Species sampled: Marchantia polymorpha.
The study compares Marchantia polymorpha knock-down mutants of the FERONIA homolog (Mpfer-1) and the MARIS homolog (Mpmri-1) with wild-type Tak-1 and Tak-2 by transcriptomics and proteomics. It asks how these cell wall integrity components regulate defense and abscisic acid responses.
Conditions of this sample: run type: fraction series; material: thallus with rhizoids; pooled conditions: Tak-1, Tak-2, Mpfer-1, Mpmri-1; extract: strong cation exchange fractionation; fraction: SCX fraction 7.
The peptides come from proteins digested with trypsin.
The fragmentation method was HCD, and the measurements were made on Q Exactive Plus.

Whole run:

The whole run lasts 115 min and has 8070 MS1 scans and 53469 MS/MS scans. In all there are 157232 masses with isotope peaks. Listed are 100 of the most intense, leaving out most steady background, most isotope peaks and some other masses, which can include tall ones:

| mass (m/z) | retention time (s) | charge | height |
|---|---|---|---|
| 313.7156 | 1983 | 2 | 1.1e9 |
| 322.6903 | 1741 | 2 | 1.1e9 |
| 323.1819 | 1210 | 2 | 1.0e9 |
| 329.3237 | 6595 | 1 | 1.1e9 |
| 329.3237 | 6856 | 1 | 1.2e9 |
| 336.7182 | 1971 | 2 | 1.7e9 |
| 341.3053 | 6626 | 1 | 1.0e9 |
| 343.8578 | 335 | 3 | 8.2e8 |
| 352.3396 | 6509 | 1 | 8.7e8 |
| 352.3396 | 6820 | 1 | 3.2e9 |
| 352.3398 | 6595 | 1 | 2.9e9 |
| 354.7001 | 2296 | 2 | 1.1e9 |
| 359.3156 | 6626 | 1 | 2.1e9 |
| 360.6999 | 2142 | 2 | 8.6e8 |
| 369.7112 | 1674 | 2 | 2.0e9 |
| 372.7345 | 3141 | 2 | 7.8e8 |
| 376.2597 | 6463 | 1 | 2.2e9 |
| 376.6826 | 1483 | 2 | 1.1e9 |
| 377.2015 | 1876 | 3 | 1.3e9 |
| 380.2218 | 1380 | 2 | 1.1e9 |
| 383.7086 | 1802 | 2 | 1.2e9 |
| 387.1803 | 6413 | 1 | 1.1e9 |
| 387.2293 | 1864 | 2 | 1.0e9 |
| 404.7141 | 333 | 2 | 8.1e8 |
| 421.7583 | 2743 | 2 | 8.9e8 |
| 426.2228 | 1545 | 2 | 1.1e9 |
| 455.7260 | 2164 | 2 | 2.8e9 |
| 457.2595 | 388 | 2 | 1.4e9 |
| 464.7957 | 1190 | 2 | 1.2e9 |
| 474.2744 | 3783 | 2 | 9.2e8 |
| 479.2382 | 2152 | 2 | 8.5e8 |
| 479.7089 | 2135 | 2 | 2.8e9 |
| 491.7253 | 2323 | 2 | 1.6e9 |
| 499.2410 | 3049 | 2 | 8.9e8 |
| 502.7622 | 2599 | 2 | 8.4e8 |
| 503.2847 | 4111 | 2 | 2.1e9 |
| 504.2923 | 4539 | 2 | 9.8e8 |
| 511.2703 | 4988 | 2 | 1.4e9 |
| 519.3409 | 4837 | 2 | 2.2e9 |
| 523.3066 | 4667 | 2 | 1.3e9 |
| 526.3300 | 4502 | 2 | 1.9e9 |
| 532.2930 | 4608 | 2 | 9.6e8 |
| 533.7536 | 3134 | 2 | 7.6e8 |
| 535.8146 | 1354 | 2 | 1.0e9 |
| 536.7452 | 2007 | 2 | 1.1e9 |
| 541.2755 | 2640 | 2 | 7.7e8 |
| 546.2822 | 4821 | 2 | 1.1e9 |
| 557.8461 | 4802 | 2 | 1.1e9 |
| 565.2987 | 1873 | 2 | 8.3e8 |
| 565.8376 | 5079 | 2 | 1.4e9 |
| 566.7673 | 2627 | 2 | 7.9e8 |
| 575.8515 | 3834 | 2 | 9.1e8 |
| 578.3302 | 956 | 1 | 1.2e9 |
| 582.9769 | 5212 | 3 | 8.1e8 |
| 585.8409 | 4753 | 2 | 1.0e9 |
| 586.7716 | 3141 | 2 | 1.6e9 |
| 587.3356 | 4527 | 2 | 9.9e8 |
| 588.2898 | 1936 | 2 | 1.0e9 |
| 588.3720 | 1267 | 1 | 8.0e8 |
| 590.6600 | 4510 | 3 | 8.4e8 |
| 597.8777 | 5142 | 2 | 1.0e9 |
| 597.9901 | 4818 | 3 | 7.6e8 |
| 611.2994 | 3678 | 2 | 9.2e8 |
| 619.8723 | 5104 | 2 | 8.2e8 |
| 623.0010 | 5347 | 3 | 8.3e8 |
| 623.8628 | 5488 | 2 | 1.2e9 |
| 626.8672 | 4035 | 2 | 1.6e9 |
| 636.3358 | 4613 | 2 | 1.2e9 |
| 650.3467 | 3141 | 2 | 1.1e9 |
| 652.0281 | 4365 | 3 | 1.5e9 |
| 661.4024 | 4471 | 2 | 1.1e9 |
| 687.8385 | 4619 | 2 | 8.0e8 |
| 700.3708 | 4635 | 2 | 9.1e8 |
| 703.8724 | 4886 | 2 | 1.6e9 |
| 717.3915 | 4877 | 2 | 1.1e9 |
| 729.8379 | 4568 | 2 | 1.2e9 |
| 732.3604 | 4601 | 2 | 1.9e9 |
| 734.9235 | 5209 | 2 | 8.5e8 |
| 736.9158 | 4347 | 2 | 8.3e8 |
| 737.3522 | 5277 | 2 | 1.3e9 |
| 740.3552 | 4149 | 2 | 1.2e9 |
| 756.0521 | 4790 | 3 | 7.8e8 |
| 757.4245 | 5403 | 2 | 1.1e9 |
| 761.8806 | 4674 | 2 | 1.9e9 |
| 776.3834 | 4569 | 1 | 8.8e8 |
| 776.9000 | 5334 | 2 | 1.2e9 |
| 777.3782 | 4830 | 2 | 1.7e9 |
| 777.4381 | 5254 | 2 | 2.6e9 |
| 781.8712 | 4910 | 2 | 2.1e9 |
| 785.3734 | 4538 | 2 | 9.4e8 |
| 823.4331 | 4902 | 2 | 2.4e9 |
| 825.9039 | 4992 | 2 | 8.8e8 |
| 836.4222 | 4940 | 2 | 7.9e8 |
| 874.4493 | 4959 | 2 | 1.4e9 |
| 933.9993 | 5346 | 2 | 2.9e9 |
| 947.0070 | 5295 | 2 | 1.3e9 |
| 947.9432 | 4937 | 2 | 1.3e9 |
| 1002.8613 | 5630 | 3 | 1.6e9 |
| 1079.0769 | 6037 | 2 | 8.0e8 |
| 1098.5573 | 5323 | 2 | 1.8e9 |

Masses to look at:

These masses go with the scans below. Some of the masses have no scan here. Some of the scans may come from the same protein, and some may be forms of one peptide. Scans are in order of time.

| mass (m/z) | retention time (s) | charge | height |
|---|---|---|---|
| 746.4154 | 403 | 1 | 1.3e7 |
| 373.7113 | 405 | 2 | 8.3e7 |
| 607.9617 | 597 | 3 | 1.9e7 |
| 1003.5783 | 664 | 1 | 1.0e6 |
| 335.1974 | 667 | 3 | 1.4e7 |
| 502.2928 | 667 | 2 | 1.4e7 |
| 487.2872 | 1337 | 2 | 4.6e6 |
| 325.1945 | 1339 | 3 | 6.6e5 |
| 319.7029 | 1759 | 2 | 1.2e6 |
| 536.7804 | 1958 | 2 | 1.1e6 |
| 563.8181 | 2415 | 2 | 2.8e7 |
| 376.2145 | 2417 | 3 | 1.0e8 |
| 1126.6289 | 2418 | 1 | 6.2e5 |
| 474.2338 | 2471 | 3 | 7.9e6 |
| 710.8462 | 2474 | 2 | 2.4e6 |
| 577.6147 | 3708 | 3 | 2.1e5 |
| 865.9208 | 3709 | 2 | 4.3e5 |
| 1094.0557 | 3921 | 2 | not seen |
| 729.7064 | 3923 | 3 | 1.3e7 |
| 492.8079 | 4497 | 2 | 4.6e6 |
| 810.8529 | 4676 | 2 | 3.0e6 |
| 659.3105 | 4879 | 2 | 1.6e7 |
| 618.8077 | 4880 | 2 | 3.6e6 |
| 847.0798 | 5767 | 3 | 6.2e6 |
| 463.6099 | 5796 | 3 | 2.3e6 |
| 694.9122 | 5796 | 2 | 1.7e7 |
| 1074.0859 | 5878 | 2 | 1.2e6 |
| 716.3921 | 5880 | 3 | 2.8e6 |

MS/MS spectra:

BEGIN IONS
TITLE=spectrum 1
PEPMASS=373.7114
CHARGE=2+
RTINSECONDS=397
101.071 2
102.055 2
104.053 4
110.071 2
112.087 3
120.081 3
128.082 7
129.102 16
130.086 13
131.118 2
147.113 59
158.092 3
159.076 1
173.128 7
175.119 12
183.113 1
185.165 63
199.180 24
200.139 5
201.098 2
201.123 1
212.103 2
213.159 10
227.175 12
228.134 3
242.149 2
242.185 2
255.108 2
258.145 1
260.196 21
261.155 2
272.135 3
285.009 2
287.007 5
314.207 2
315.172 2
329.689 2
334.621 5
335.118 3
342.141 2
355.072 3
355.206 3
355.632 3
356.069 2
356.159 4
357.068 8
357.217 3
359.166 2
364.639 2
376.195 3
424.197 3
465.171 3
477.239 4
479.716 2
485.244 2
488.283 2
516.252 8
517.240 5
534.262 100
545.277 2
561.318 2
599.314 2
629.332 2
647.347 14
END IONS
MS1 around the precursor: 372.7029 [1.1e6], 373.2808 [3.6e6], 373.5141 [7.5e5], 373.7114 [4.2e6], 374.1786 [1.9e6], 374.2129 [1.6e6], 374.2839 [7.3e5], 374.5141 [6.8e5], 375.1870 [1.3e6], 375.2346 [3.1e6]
Explained peaks: 112.09: imm R-NH3; 158.09: y1-NH3; 159.08: int. GT; 175.12: y1; 185.17: a2; 213.16: b2; 242.19: a3; 272.14: y2-NH3; 315.17: y6-H2O^2+; 359.17: y3-NH3; 376.20: y3; 477.24: y4; 516.25: y5-H2O; 517.24: y5-NH3; 534.26: y5; 629.33: y6-H2O; 647.35: y6
Top candidate: VIGTSNR
Chance of being right: 0.99
Protein: Large ribosomal subunit protein uL14c (rpl14, P06381)

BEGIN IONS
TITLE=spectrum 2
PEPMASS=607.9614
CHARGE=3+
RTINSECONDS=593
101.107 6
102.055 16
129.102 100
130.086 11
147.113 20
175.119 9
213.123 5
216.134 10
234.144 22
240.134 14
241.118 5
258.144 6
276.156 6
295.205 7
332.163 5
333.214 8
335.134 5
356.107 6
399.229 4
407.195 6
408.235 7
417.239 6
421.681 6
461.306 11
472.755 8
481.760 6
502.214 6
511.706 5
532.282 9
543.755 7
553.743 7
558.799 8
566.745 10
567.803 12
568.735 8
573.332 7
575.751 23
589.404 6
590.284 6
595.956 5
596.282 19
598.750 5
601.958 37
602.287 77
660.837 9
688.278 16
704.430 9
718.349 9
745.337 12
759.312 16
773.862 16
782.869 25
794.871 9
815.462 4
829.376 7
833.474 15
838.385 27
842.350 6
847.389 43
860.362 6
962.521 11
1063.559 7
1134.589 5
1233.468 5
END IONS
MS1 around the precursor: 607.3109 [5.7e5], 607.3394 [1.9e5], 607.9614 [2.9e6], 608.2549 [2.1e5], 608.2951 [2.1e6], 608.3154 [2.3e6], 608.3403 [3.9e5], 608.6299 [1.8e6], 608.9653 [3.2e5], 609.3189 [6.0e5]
Explained peaks: nothing assigned
Top candidate: no confident match

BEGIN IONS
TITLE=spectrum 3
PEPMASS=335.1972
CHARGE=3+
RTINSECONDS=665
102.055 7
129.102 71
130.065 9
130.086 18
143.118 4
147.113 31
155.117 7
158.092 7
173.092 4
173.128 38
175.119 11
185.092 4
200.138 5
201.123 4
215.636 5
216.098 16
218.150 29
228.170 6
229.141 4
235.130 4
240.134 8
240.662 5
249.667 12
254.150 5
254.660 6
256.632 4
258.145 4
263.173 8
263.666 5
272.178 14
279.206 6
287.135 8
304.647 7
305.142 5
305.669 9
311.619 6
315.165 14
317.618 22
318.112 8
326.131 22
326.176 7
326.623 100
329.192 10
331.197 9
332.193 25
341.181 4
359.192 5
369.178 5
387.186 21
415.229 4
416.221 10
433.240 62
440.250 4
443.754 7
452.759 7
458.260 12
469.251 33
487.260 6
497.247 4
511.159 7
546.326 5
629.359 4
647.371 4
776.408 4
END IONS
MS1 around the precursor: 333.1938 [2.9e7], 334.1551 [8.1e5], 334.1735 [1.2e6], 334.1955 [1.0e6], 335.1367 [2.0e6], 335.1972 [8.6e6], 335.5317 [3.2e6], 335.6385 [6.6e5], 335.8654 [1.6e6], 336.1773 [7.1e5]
Explained peaks: 102.06: imm E; 129.10: y1-H2O; 130.09: y1-NH3; 147.11: y1; 200.14: y2-H2O; 201.12: y2-NH3; 218.15: y2; 228.17: b2; 287.14: int. TNA; 315.17: y3-NH3; 329.19: p-H2O^3+; 332.19: y3; 341.18: int. KET-H2O; 359.19: int. KET; 415.23: y4-H2O; 433.24: y4; 440.25: b4-H2O; 443.75: y8-H2O^2+; 452.76: y8^2+; 458.26: b4; 546.33: y5; 629.36: y6-H2O; 647.37: y6; 776.41: y7
Top candidate: VKETLTNAK
Chance of being right: 0.99
Protein: Uncharacterized protein (AXG93_4360s1010, A0A176W2R1)

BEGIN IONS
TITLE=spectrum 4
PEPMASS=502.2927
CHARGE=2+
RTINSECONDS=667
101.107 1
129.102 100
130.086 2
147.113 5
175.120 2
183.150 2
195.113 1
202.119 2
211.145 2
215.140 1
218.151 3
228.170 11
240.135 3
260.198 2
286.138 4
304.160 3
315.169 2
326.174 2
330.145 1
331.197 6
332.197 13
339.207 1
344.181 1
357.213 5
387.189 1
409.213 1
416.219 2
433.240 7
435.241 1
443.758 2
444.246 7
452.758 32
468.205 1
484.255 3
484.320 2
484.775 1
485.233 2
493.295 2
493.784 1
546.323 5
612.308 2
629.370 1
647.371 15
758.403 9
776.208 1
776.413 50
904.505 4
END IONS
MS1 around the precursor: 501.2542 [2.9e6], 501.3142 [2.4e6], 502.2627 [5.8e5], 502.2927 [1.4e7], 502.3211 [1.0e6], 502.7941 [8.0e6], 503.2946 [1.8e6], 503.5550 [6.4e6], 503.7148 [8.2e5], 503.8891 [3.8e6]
The same neutral mass as scan 3, in a different charge state and at about the same time. Recurring here: that scan's b2, y1, y2, y4, y5, y6, y7 and y8^2+.
Explained peaks: 101.11: imm K; 129.10: y1-H2O; 130.09: y1-NH3; 147.11: y1; 211.15: b2-NH3; 215.14: int. TL; 218.15: y2; 228.17: b2; 315.17: y3-NH3; 344.18: int. ETL; 357.21: b3; 433.24: y4; 444.25: y8-NH3^2+; 452.76: y8^2+; 493.78: p-NH3^2+; 546.32: y5; 647.37: y6; 758.40: y7-H2O; 776.41: y7; 904.51: y8
Top candidate: VKETLTNAK
Chance of being right: 0.99
Protein: Uncharacterized protein (AXG93_4360s1010, A0A176W2R1)

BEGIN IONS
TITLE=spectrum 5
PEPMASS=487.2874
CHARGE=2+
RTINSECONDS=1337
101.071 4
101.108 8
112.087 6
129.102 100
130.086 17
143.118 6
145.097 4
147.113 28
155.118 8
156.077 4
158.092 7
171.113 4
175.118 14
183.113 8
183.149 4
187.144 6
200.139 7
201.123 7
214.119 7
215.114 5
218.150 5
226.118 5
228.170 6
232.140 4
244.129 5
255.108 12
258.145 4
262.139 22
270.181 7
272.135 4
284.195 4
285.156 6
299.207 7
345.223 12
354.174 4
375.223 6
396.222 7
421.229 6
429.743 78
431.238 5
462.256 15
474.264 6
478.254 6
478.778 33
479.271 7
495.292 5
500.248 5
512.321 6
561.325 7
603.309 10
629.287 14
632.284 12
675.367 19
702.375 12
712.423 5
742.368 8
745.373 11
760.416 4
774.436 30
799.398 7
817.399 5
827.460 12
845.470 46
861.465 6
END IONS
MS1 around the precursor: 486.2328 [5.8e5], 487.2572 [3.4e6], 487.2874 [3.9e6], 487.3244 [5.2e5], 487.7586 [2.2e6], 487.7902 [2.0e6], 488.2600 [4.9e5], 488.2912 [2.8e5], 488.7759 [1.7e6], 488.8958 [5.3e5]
Explained peaks: 101.11: a1; 129.10: y1-H2O; 130.09: y1-NH3; 147.11: y1; 183.11: b2-NH3; 200.14: b2; 244.13: y2-H2O; 262.14: y2; 285.16: int. AVN; 299.21: b3; 375.22: y3; 396.22: b4-NH3; 462.26: y4; 478.78: p-NH3^2+; 495.29: b5-NH3; 512.32: b5; 561.33: y5; 675.37: y6; 774.44: y7; 827.46: b8; 845.47: y8
Top candidate: KAVNVSIDK
Chance of being right: 0.99
Protein: MHD1 domain-containing protein (AXG93_3415s1050, A0A176WGW9)

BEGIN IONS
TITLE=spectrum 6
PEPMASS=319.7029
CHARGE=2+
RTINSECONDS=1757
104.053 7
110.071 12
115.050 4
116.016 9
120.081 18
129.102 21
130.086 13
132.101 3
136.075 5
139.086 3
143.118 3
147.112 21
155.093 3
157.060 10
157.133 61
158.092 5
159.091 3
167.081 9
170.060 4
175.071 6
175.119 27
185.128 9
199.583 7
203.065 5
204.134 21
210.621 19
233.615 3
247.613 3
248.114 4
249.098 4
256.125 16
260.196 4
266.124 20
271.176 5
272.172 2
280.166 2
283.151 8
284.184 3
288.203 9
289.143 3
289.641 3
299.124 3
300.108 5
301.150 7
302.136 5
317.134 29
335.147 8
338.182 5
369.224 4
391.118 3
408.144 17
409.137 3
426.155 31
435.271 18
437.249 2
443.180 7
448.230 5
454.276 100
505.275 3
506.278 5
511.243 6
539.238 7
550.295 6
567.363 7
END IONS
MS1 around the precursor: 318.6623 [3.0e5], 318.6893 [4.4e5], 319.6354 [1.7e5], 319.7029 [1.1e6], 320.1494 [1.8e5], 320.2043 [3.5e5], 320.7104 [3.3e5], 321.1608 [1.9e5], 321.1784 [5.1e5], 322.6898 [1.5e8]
Explained peaks: nothing assigned
Top candidate: unidentified

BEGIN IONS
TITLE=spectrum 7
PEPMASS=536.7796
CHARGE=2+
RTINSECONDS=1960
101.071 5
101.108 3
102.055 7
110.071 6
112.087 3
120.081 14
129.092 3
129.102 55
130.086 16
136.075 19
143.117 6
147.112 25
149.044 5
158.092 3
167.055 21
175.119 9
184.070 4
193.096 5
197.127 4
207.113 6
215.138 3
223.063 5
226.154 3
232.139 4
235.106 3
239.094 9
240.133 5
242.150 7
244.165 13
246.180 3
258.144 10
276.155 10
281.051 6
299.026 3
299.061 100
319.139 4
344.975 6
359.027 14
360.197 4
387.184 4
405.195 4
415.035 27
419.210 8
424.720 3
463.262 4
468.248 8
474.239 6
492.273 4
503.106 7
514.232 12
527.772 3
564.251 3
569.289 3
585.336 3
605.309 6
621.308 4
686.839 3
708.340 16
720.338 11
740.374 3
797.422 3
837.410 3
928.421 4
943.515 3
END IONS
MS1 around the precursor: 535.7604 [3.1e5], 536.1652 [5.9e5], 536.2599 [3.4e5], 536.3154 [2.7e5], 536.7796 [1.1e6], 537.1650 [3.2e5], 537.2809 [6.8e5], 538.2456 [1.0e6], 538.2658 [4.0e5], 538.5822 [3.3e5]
Explained peaks: 101.07: imm Q; 101.11: imm K; 102.06: imm E; 129.10: y1-H2O; 130.09: y1-NH3; 147.11: y1; 197.13: a2; 207.11: b2-H2O; 258.14: y2-H2O; 276.16: y2; 387.18: y3-H2O; 405.20: y3; 424.72: y7^2+; 468.25: b4; 527.77: p-H2O^2+; 569.29: b5; 605.31: y5; 720.34: y6; 943.52: y8-H2O
Top candidate: (-17.03)-QLKDTVEEK
Chance of being right: 0.99
Protein: Uncharacterized protein (AXG93_115s1880, A0A176W5Z5)
Further peaks fit a co-eluting peptide: GSGYSFNGAGR, 2+, precursor 536.74. Ions: 175.12: y1; 232.14: y2; 360.20: y4; 474.24: y5; 621.31: y6; 708.34: y7; 928.42: y9

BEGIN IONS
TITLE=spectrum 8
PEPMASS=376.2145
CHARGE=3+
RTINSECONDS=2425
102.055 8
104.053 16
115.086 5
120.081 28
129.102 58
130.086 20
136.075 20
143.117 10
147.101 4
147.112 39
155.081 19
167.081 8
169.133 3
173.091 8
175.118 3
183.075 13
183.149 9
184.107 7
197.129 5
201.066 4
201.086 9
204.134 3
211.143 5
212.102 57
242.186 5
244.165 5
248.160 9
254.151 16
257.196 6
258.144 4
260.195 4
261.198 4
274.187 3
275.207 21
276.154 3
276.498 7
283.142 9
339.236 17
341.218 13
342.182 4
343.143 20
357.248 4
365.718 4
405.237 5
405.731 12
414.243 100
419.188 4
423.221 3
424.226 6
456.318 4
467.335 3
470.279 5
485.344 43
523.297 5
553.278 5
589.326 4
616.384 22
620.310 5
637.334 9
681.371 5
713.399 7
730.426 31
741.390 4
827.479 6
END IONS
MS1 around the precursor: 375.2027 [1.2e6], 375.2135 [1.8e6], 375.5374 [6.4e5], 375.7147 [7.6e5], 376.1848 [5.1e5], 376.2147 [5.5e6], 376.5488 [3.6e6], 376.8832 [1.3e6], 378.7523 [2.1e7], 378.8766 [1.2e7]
Explained peaks: 102.06: a1; 104.05: imm M; 129.10: y1-H2O; 130.09: y1-NH3; 147.11: y1; 169.13: int. VP-CO; 173.09: a2; 183.08: b2-H2O; 183.15: int. PI-CO; 184.11: int. PN-CO; 197.13: int. VP; 201.09: b2; 211.14: int. PI; 212.10: int. PN; 242.19: int. IK; 257.20: y2-H2O; 275.21: y2; 276.50: y7^3+; 339.24: int. PIK; 342.18: int. MPI; 343.14: int. PNM; 365.72: y6^2+; 405.73: y7-NH3^2+; 414.24: y7^2+; 467.34: y4-H2O; 470.28: int. MPIK; 485.34: y4; 553.28: int. PNMPI; 616.38: y5; 681.37: int. PNMPIK; 713.40: y6-NH3; 730.43: y6; 827.48: y7
Top candidate: EAVPNMPIKK
Chance of being right: 0.99
Protein: Large ribosomal subunit protein uL14c (rpl14, P06381)

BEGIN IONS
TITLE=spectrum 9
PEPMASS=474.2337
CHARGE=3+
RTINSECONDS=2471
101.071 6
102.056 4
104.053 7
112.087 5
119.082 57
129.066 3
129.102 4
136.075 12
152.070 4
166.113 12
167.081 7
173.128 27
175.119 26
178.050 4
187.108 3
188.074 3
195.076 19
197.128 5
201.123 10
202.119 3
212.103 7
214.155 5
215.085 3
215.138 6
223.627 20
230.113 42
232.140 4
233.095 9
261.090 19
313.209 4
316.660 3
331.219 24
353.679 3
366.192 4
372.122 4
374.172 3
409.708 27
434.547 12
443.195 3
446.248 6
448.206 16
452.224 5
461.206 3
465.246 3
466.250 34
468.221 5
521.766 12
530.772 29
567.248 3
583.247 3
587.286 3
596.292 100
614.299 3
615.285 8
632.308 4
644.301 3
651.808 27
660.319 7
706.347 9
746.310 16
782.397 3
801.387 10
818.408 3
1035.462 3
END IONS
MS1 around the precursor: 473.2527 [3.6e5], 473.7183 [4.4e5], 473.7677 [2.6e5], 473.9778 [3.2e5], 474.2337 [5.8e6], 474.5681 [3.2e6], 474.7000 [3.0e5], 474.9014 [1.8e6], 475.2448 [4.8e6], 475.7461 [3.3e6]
Explained peaks: 101.07: imm Q; 102.06: imm E; 104.05: imm M; 112.09: imm R-NH3; 166.11: y2^2+; 173.13: int. IS-CO; 175.12: y1; 187.11: int. SV; 201.12: int. IS; 202.12: a2; 212.10: b2-H2O; 223.63: y3^2+; 230.11: b2; 233.10: int. ME-CO; 261.09: int. ME; 313.21: y2-H2O; 316.66: y5^2+; 331.22: y2; 366.19: y6^2+; 374.17: int. MEI; 409.71: y7^2+; 446.25: y3; 461.21: int. MEIS; 466.25: y8^2+; 521.77: y9-H2O^2+; 530.77: y9^2+; 587.29: y10-H2O^2+; 596.29: y10^2+; 614.30: y5-H2O; 615.29: y5-NH3; 632.31: y5; 651.81: y11-NH3^2+; 660.32: y11^2+; 801.39: y7-NH3; 818.41: y7
Top candidate: TQMEISVADDRR
Chance of being right: 0.99
Protein: MHD1 domain-containing protein (AXG93_3415s1050, A0A176WGW9)

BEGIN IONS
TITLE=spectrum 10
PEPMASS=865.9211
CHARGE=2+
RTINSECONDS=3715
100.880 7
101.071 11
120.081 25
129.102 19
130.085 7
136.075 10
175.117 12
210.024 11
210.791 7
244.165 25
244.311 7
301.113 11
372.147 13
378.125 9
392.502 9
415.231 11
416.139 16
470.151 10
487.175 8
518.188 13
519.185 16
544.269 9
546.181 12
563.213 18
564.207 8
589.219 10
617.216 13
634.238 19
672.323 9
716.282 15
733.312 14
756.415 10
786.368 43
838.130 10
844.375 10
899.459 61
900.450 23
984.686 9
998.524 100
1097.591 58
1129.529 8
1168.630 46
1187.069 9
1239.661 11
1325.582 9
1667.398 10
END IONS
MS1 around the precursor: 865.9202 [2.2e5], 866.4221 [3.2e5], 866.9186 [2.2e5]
Explained peaks: 101.07: imm Q; 120.08: imm F; 129.10: y1-H2O; 130.09: y1-NH3; 244.17: y2; 301.11: int. DNA; 372.15: int. NQE; 378.13: b3; 415.23: y4; 416.14: int. DDNA; 544.27: y5; 546.18: b5-NH3; 563.21: b5; 617.22: b6-NH3; 634.24: b6; 672.32: y6; 716.28: b7-NH3; 733.31: b7; 786.37: y7; 899.46: y8; 998.52: y9; 1097.59: y10; 1168.63: y11; 1239.66: y12
Top candidate: FDDNAAVVINQEGNPK
Chance of being right: 0.99
Protein: Large ribosomal subunit protein uL14c (rpl14, P06381)

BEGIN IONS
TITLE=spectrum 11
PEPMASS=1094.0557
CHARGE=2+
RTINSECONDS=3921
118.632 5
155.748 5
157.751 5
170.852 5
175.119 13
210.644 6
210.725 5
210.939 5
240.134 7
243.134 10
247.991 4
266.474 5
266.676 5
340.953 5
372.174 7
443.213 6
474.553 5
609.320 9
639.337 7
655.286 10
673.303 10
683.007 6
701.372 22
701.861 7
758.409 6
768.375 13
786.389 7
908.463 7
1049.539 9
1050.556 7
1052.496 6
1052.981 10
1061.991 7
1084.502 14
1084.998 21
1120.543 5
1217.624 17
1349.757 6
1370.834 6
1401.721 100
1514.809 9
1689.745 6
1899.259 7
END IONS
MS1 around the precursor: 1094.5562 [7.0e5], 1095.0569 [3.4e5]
Explained peaks: 175.12: y1; 243.13: b2; 372.17: b3; 443.21: b4; 609.32: y12^2+; 655.29: b6-H2O; 673.30: b6; 701.37: y14^2+; 768.38: b7-H2O; 786.39: b7; 908.46: y18^2+; 1049.54: y10; 1120.54: b11-H2O; 1217.62: y12; 1401.72: y14; 1514.81: y15
Top candidate: LEEAETLPSPAGPAQHAEALR
Chance of being right: 0.90
Protein: MHD1 domain-containing protein (AXG93_3415s1050, A0A176WGW9)

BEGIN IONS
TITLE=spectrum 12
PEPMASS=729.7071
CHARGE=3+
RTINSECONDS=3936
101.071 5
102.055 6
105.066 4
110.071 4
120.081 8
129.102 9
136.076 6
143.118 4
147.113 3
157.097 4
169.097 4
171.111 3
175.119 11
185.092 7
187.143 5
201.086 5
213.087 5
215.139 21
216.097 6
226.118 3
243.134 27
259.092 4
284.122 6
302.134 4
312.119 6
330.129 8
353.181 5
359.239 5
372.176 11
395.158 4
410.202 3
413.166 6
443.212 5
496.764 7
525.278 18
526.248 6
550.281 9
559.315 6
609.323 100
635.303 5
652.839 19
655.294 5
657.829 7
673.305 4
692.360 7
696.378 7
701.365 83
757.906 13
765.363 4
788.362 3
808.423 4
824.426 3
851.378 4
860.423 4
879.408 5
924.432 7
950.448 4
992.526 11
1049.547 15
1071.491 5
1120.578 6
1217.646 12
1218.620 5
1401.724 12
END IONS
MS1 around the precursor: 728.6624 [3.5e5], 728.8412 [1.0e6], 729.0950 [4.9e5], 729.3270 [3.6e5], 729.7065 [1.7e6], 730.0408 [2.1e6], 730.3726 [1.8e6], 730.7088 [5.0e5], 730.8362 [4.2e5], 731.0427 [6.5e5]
Same neutral mass as scan 11, in a different charge state and at about the same time. Recurring here: scan 11's b4, b6, y1, y10, y12, y12^2+, y14 and y14^2+.
Explained peaks: 101.07: imm Q; 102.06: imm E; 110.07: imm H; 157.10: int. PS-CO; 169.10: int. PA; 175.12: y1; 185.09: int. PS; 201.09: int. EA; 215.14: a2; 226.12: int. PAG; 243.13: b2; 259.09: int. EE; 284.12: int. AET-H2O; 302.13: int. AET; 312.12: int. EEA-H2O; 330.13: int. EEA; 353.18: int. PSPA; 359.24: y3; 372.18: b3; 410.20: int. PSPAG; 443.21: b4; 496.76: y9^2+; 525.28: y10^2+; 559.32: y5; 609.32: y12^2+; 652.84: y13^2+; 655.29: b6-H2O; 673.31: b6; 692.36: y14-H2O^2+; 696.38: y6; 701.37: y14^2+; 757.91: y15^2+; 808.42: y16^2+; 950.45: b19^2+; 992.53: y9; 1049.55: y10; 1120.58: y11; 1217.65: y12; 1401.72: y14
Top candidate: LEEAETLPSPAGPAQHAEALR
Chance of being right: 0.99
Protein: MHD1 domain-containing protein (AXG93_3415s1050, A0A176WGW9)

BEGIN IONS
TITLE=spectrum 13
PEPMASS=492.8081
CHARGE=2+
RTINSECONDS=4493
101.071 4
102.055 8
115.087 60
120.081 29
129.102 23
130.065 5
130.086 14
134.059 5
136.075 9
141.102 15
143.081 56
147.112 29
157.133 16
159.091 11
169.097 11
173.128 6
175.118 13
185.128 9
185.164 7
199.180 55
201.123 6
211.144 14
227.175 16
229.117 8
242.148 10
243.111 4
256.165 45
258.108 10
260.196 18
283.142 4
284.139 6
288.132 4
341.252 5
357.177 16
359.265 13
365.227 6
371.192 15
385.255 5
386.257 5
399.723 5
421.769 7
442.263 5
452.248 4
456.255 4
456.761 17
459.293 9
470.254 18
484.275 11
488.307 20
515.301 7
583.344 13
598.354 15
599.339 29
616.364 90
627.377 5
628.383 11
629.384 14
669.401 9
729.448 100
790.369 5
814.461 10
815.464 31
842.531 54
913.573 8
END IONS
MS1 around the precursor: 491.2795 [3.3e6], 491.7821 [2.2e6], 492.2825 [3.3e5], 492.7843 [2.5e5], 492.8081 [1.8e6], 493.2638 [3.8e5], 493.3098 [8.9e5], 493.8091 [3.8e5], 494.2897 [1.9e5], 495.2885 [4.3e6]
Explained peaks: 101.07: imm Q; 115.09: a2; 129.10: y1-H2O; 130.09: y1-NH3; 143.08: b2; 147.11: y1; 157.13: int. AL-CO; 185.13: int. AL; 199.18: int. LL-CO; 201.12: int. DL-CO; 227.18: int. LL; 229.12: int. DL; 242.15: int. LQ; 256.17: b3; 260.20: y2; 357.18: int. LQD; 365.23: y6^2+; 421.77: y7^2+; 598.35: y5-H2O; 599.34: y5-NH3; 616.36: y5; 729.45: y6; 842.53: y7; 913.57: y8
Top candidate: AALLLQDLK
Chance of being right: 0.75
Alternative assignments: AALLQLDLK (0.25)
The order of two neighbouring residues is in doubt.
Protein: Mon2/Sec7/BIG1-like dimerisation and cyclophilin-binding domain-containing protein (AXG93_1660s1450, A0A176VU35), if the peptide is right

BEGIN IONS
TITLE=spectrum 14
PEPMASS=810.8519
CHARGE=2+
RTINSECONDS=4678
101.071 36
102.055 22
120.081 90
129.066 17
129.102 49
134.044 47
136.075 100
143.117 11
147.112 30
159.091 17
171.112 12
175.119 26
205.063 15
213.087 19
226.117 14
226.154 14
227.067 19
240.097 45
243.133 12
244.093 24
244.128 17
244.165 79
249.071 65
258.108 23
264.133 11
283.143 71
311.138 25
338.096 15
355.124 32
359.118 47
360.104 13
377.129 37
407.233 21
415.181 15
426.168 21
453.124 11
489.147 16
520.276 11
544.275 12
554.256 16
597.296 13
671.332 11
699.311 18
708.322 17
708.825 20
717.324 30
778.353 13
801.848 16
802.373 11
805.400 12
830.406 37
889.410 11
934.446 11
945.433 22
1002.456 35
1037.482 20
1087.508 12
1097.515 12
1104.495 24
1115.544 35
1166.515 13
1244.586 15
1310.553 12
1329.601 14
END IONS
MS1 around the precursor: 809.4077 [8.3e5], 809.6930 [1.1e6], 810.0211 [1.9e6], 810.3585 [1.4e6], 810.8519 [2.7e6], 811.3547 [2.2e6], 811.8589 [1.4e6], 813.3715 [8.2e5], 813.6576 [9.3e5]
Explained peaks: 101.07: imm Q; 102.06: imm E; 120.08: imm F; 134.04: y1; 136.08: imm Y; 143.12: int. GL-CO; 171.11: int. GL; 240.10: int. EQ-H2O; 243.13: int. LE; 244.09: int. QD; 244.13: int. DK; 249.07: y2; 258.11: int. EQ; 283.14: a2; 311.14: b2; 359.12: y3-H2O; 360.10: y3-NH3; 377.13: y3; 415.18: int. DGLE; 426.17: b3; 489.15: y4-NH3; 520.28: int. DKYI; 554.26: b4; 699.31: b5-H2O; 717.32: b5; 801.85: p-H2O^2+; 830.41: b6; 945.43: b7; 1002.46: b8; 1115.54: b9; 1244.59: b10
Top candidate: FYDKYIDGLEQDD
Chance of being right: 0.90
Protein: Uncharacterized protein (AXG93_115s1880, A0A176W5Z5)

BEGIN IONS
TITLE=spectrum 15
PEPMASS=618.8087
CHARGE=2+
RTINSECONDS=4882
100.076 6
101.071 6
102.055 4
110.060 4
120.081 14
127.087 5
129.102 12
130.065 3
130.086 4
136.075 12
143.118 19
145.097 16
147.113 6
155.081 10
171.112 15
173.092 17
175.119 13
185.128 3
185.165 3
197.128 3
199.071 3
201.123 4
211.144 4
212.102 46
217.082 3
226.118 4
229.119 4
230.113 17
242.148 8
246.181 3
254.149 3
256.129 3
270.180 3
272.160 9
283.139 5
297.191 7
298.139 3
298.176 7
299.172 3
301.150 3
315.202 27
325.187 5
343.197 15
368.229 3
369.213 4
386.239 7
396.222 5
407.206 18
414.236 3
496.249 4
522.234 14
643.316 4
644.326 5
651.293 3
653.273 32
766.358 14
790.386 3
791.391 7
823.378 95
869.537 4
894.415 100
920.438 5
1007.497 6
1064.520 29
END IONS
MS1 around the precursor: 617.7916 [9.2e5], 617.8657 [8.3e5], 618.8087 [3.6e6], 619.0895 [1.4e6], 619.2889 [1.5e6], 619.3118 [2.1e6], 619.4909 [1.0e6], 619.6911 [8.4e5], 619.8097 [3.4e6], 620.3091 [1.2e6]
Explained peaks: 143.12: int. GL-CO; 145.10: a2; 155.08: b2-H2O; 171.11: int. GL; 173.09: b2; 175.12: y1; 185.13: int. LA; 199.07: int. DT-H2O; 212.10: b3-H2O; 217.08: int. DT; 230.11: b3; 242.15: int. GLA; 254.15: int. TGL-H2O; 272.16: int. TGL; 299.17: int. GLAG; 315.20: a4; 325.19: b4-H2O; 343.20: b4; 386.24: a5; 396.22: b5-H2O; 407.21: y3; 414.24: b5; 522.23: y4; 653.27: y5; 766.36: y6; 823.38: y7; 894.42: y8; 1007.50: y9; 1064.52: y10
Top candidate: ATGLAGLMDTMR
Chance of being right: 0.99
Protein: MHD1 domain-containing protein (AXG93_3415s1050, A0A176WGW9)

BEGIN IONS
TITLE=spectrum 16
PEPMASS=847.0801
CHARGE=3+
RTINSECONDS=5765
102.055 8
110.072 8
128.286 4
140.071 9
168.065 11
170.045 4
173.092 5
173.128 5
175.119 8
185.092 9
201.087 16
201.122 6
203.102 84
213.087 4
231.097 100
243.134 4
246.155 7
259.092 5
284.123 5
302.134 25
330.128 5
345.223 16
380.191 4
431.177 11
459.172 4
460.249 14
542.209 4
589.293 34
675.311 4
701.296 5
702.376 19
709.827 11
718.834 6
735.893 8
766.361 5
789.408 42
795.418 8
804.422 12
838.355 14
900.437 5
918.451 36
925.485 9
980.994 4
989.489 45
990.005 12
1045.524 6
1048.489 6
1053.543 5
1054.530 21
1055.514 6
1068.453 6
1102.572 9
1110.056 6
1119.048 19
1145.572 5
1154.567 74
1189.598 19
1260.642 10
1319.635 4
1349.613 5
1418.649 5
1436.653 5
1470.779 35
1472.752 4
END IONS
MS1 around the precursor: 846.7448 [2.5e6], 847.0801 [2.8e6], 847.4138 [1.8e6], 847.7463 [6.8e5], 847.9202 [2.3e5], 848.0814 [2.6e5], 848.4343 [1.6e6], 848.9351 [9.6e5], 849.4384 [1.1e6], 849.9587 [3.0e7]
Explained peaks: 102.06: imm E; 110.07: imm H; 173.09: int. EA-CO; 173.13: int. SL-CO; 175.12: y1; 201.09: int. EA; 201.12: int. SL; 203.10: a2; 213.09: b2-H2O; 231.10: b2; 243.13: int. EL; 246.16: y2; 259.09: int. EE; 284.12: b3-H2O; 302.13: b3; 330.13: int. EAE; 345.22: y3; 380.19: int. LEH; 431.18: b4; 459.17: int. EAEE; 460.25: y4; 542.21: b5-H2O; 589.29: y5; 675.31: b12^2+; 702.38: y6; 709.83: b13-H2O^2+; 718.83: b13^2+; 735.89: y14^2+; 766.36: b14-H2O^2+; 789.41: y7; 795.42: y15-H2O^2+; 804.42: y15^2+; 900.44: y8-H2O; 918.45: y8; 925.49: y17^2+; 980.99: y18-H2O^2+; 989.49: y9; 990.01: y18^2+; 1045.52: y19-H2O^2+; 1054.53: y19^2+; 1068.45: b9; 1102.57: y10; 1119.05: y20^2+; 1145.57: y21-H2O^2+; 1154.57: y21^2+; 1189.60: y11; 1260.64: y12; 1349.61: b12; 1418.65: b13-H2O; 1436.65: b13; 1470.78: y14
Top candidate: TEAEEELEHPLASLAESIEDVAR selected as M+1
Chance of being right: 0.99
Protein: MHD1 domain-containing protein (AXG93_3415s1050, A0A176WGW9)

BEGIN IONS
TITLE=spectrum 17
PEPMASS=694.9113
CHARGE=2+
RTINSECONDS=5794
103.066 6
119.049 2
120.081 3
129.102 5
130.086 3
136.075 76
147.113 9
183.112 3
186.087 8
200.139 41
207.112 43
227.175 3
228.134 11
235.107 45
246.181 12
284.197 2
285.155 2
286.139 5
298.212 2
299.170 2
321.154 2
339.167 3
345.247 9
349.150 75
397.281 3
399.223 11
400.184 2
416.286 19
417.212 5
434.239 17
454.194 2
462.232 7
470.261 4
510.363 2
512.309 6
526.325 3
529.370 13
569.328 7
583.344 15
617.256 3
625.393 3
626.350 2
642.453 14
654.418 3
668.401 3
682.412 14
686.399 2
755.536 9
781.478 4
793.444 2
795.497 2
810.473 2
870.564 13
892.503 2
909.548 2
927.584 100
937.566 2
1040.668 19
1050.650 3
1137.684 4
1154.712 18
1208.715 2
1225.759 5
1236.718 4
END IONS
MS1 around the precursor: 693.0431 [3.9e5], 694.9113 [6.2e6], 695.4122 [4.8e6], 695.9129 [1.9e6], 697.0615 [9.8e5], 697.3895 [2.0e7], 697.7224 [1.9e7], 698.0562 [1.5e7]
Explained peaks: 129.10: y1-H2O; 130.09: y1-NH3; 136.08: imm Y; 147.11: y1; 186.09: int. AN; 200.14: int. NI-CO; 207.11: a2; 227.18: int. II; 228.13: int. NI; 235.11: b2; 246.18: y2; 284.20: int. IAV; 285.16: int. NIG; 286.14: int. IGD; 298.21: int. IIA; 299.17: int. ANI; 321.15: a3; 345.25: y3; 349.15: b3; 397.28: int. IIAV; 399.22: int. IGDI; 400.18: int. NIGD; 416.29: y4; 434.24: a4; 462.23: b4; 529.37: y5; 617.26: b6-NH3; 642.45: y6; 686.40: p-NH3^2+; 755.54: y7; 870.56: y8; 927.58: y9; 1040.67: y10; 1137.68: y11-NH3; 1154.71: y11; 1208.72: y12-NH3; 1225.76: y12
Top candidate: YANIGDIIIAVVK
Chance of being right: 0.99
Protein: Large ribosomal subunit protein uL14c (rpl14, P06381)

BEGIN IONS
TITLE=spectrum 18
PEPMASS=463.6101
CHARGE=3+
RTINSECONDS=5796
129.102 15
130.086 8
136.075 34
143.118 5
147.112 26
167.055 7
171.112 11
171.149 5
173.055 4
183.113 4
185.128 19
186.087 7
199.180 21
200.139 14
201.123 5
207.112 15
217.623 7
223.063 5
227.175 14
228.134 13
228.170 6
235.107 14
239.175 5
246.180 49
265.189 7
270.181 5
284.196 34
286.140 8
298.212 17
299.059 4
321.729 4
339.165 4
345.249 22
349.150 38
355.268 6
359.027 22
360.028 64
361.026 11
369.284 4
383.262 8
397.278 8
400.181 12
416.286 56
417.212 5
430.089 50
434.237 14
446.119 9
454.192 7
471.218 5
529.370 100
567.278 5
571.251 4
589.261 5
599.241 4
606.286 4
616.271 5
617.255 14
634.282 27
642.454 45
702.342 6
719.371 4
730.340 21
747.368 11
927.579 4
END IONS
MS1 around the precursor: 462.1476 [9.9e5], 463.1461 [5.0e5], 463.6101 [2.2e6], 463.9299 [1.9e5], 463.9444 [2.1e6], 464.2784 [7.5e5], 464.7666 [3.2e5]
The same neutral mass as scan 17, in a different charge state and at about the same time. The peaks in common include scan 17's b3, y1, y2, y3, y4, y5, y6 and y9.
Explained peaks: 129.10: y1-H2O; 130.09: y1-NH3; 136.08: imm Y; 143.12: int. IG-CO; 147.11: y1; 171.11: int. IG; 173.06: int. GD; 185.13: int. IA; 186.09: int. AN; 199.18: int. II-CO; 200.14: int. NI-CO; 207.11: a2; 227.18: int. II; 228.13: int. NI; 228.17: y2-H2O; 235.11: b2; 246.18: y2; 265.19: y5^2+; 270.18: int. AVV; 284.20: int. IAV; 286.14: int. IGD; 298.21: int. IIA; 321.73: y6^2+; 345.25: y3; 349.15: b3; 383.26: int. IAVV; 397.28: int. IIAV; 400.18: int. NIGD; 416.29: y4; 529.37: y5; 606.29: a6; 616.27: b6-H2O; 617.26: b6-NH3; 634.28: b6; 642.45: y6; 719.37: a7; 730.34: b7-NH3; 747.37: b7; 927.58: y9
Top candidate: YANIGDIIIAVVK
Chance of being right: 0.99
Protein: Large ribosomal subunit protein uL14c (rpl14, P06381)

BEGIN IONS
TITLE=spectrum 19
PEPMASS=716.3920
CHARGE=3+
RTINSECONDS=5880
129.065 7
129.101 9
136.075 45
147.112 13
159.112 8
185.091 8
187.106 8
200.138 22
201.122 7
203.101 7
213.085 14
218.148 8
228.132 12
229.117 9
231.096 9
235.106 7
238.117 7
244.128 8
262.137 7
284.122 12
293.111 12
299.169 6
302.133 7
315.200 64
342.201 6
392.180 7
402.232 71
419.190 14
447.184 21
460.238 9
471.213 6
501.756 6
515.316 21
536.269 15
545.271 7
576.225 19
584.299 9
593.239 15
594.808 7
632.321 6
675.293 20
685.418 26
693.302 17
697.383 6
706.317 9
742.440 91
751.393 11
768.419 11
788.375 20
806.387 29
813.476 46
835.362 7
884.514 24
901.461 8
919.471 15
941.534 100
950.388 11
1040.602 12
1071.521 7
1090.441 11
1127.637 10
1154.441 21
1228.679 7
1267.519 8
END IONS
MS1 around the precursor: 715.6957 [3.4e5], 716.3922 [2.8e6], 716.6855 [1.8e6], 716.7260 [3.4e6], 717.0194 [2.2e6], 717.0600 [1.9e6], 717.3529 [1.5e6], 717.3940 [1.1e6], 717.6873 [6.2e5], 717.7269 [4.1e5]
Explained peaks: 129.07: int. GA; 129.10: y1-H2O; 136.08: imm Y; 147.11: y1; 159.11: int. SV-CO; 185.09: int. SP; 187.11: int. SV; 200.14: y2-H2O; 201.12: y2-NH3; 203.10: a2; 213.09: b2-H2O; 218.15: y2; 229.12: int. EV; 231.10: b2; 235.11: int. AY; 244.13: int. SVG; 284.12: b3-H2O; 293.11: int. YE; 299.17: int. VGAA; 302.13: b3; 315.20: y3; 342.20: int. EVL; 392.18: int. YEV; 402.23: y4; 447.18: b4-H2O; 515.32: y5; 576.23: b5-H2O; 675.29: b6-H2O; 685.42: y7; 693.30: b6; 742.44: y8; 788.38: b7-H2O; 806.39: b7; 813.48: y9; 884.51: y10; 901.46: b8-H2O; 919.47: b8; 941.53: y11; 1040.60: y12; 1127.64: y13; 1228.68: y14
Top candidate: ETAYEVLLTSVGAAGGLISPAK
Chance of being right: 0.99
Protein: MHD1 domain-containing protein (AXG93_3415s1050, A0A176WGW9)
Further peaks fit a co-eluting peptide: NLQDIIAILGM(+15.99)DELSEDDK, 3+, precursor 716.69. Ions: 228.13: b2; 262.14: y2; 471.21: b4; 584.30: b5; 593.24: y5; 697.38: b6; 706.32: y6; 768.42: b7; 835.36: y7; 950.39: y8; 1154.44: y10; 1267.52: y11

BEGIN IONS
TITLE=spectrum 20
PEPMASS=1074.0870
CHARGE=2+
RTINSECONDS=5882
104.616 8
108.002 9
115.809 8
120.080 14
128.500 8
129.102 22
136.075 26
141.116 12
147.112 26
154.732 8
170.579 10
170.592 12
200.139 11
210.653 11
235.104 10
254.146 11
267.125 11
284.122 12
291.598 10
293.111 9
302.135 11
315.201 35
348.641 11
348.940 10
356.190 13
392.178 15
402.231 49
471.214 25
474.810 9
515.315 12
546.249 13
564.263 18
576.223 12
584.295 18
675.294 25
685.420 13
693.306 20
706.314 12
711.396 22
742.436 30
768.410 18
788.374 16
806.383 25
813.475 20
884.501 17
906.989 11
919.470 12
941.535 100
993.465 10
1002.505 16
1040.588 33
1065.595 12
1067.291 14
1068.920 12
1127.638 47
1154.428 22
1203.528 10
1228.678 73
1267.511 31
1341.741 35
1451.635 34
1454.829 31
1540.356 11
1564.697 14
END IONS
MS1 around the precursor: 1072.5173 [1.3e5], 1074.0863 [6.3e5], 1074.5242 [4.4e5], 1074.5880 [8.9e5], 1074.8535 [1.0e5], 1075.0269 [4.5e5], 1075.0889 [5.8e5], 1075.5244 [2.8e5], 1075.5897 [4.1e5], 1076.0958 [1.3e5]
Same neutral mass as scan 19, at another charge and at about the same time. The peaks in common include that scan's y7, y8, y9, y10, y11, y12, y13 and y14.
Explained peaks: 129.10: y1-H2O; 136.08: imm Y; 147.11: y1; 200.14: y2-H2O; 235.10: int. AY; 284.12: b3-H2O; 293.11: int. YE; 302.14: b3; 315.20: y3; 392.18: int. YEV; 402.23: y4; 515.32: y5; 576.22: b5-H2O; 675.29: b6-H2O; 685.42: y7; 693.31: b6; 742.44: y8; 788.37: b7-H2O; 806.38: b7; 813.48: y9; 884.50: y10; 919.47: b8; 941.54: y11; 1002.51: b9-H2O; 1040.59: y12; 1127.64: y13; 1228.68: y14; 1454.83: y16
Top candidate: ETAYEVLLTSVGAAGGLISPAK
Chance of being right: 0.99
Protein: MHD1 domain-containing protein (AXG93_3415s1050, A0A176WGW9)

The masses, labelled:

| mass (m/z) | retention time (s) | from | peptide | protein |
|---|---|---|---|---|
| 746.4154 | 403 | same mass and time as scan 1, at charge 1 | VIGTSNR | rpl14 |
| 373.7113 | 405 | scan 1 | VIGTSNR | rpl14 |
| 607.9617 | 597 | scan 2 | unknown | - |
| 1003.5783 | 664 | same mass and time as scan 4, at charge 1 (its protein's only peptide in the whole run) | VKETLTNAK | Uncharacterized protein (A0A176W2R1) (rests on one peptide) |
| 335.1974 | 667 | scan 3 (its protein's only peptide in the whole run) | VKETLTNAK | Uncharacterized protein (A0A176W2R1) (rests on one peptide) |
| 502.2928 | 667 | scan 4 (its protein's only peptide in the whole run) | VKETLTNAK | Uncharacterized protein (A0A176W2R1) (rests on one peptide) |
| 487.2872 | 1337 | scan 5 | KAVNVSIDK | MHD1 domain-containing protein (A0A176WGW9) |
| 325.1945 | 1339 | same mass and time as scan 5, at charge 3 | KAVNVSIDK | MHD1 domain-containing protein (A0A176WGW9) |
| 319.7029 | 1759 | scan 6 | unknown | - |
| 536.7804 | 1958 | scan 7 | (-17.03)-QLKDTVEEK | Uncharacterized protein (A0A176W5Z5) |
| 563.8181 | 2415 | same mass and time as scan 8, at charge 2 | EAVPNMPIKK | rpl14 |
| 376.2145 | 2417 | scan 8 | EAVPNMPIKK | rpl14 |
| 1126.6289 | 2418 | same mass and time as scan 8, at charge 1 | EAVPNMPIKK | rpl14 |
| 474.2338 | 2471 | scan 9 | TQMEISVADDRR | MHD1 domain-containing protein (A0A176WGW9) |
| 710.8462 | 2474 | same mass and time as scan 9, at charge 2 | TQMEISVADDRR | MHD1 domain-containing protein (A0A176WGW9) |
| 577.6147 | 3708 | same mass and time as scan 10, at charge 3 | FDDNAAVVINQEGNPK | rpl14 |
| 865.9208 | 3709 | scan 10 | FDDNAAVVINQEGNPK | rpl14 |
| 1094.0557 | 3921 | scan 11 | LEEAETLPSPAGPAQHAEALR | MHD1 domain-containing protein (A0A176WGW9) |
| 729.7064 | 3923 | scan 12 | LEEAETLPSPAGPAQHAEALR | MHD1 domain-containing protein (A0A176WGW9) |
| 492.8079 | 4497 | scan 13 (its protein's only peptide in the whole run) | AALLLQDLK (uncertain) | Mon2/Sec7/BIG1-like dimerisation and cyclophilin-binding domain-containing protein (A0A176VU35), if the peptide is right (rests on one peptide) |
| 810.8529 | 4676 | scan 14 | FYDKYIDGLEQDD | Uncharacterized protein (A0A176W5Z5) |
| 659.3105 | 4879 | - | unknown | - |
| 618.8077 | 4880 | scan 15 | ATGLAGLMDTMR | MHD1 domain-containing protein (A0A176WGW9) |
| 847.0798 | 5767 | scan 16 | TEAEEELEHPLASLAESIEDVAR selected as M+1 | MHD1 domain-containing protein (A0A176WGW9) |
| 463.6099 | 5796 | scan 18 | YANIGDIIIAVVK | rpl14 |
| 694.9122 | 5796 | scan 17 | YANIGDIIIAVVK | rpl14 |
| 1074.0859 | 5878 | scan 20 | ETAYEVLLTSVGAAGGLISPAK | MHD1 domain-containing protein (A0A176WGW9) |
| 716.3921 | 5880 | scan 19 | ETAYEVLLTSVGAAGGLISPAK | MHD1 domain-containing protein (A0A176WGW9) |

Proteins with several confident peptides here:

- Scans 1, 8, 10, 17 and 18: 4 peptides of Large ribosomal subunit protein uL14c (rpl14, P06381). These scans cover residues 24-30, 32-54 and 79-94 of its 122 residues.
- Scans 5, 9, 11, 12, 15, 16, 19 and 20: 6 peptides of MHD1 domain-containing protein (AXG93_3415s1050, A0A176WGW9). These scans cover residues 292-313, 342-365, 446-466, 693-715 and 1054-1062 of its 1253 residues.
- Scans 7 and 14: 2 peptides of Uncharacterized protein (AXG93_115s1880, A0A176W5Z5). These scans cover residues 244-252 and 314-326 of its 326 residues.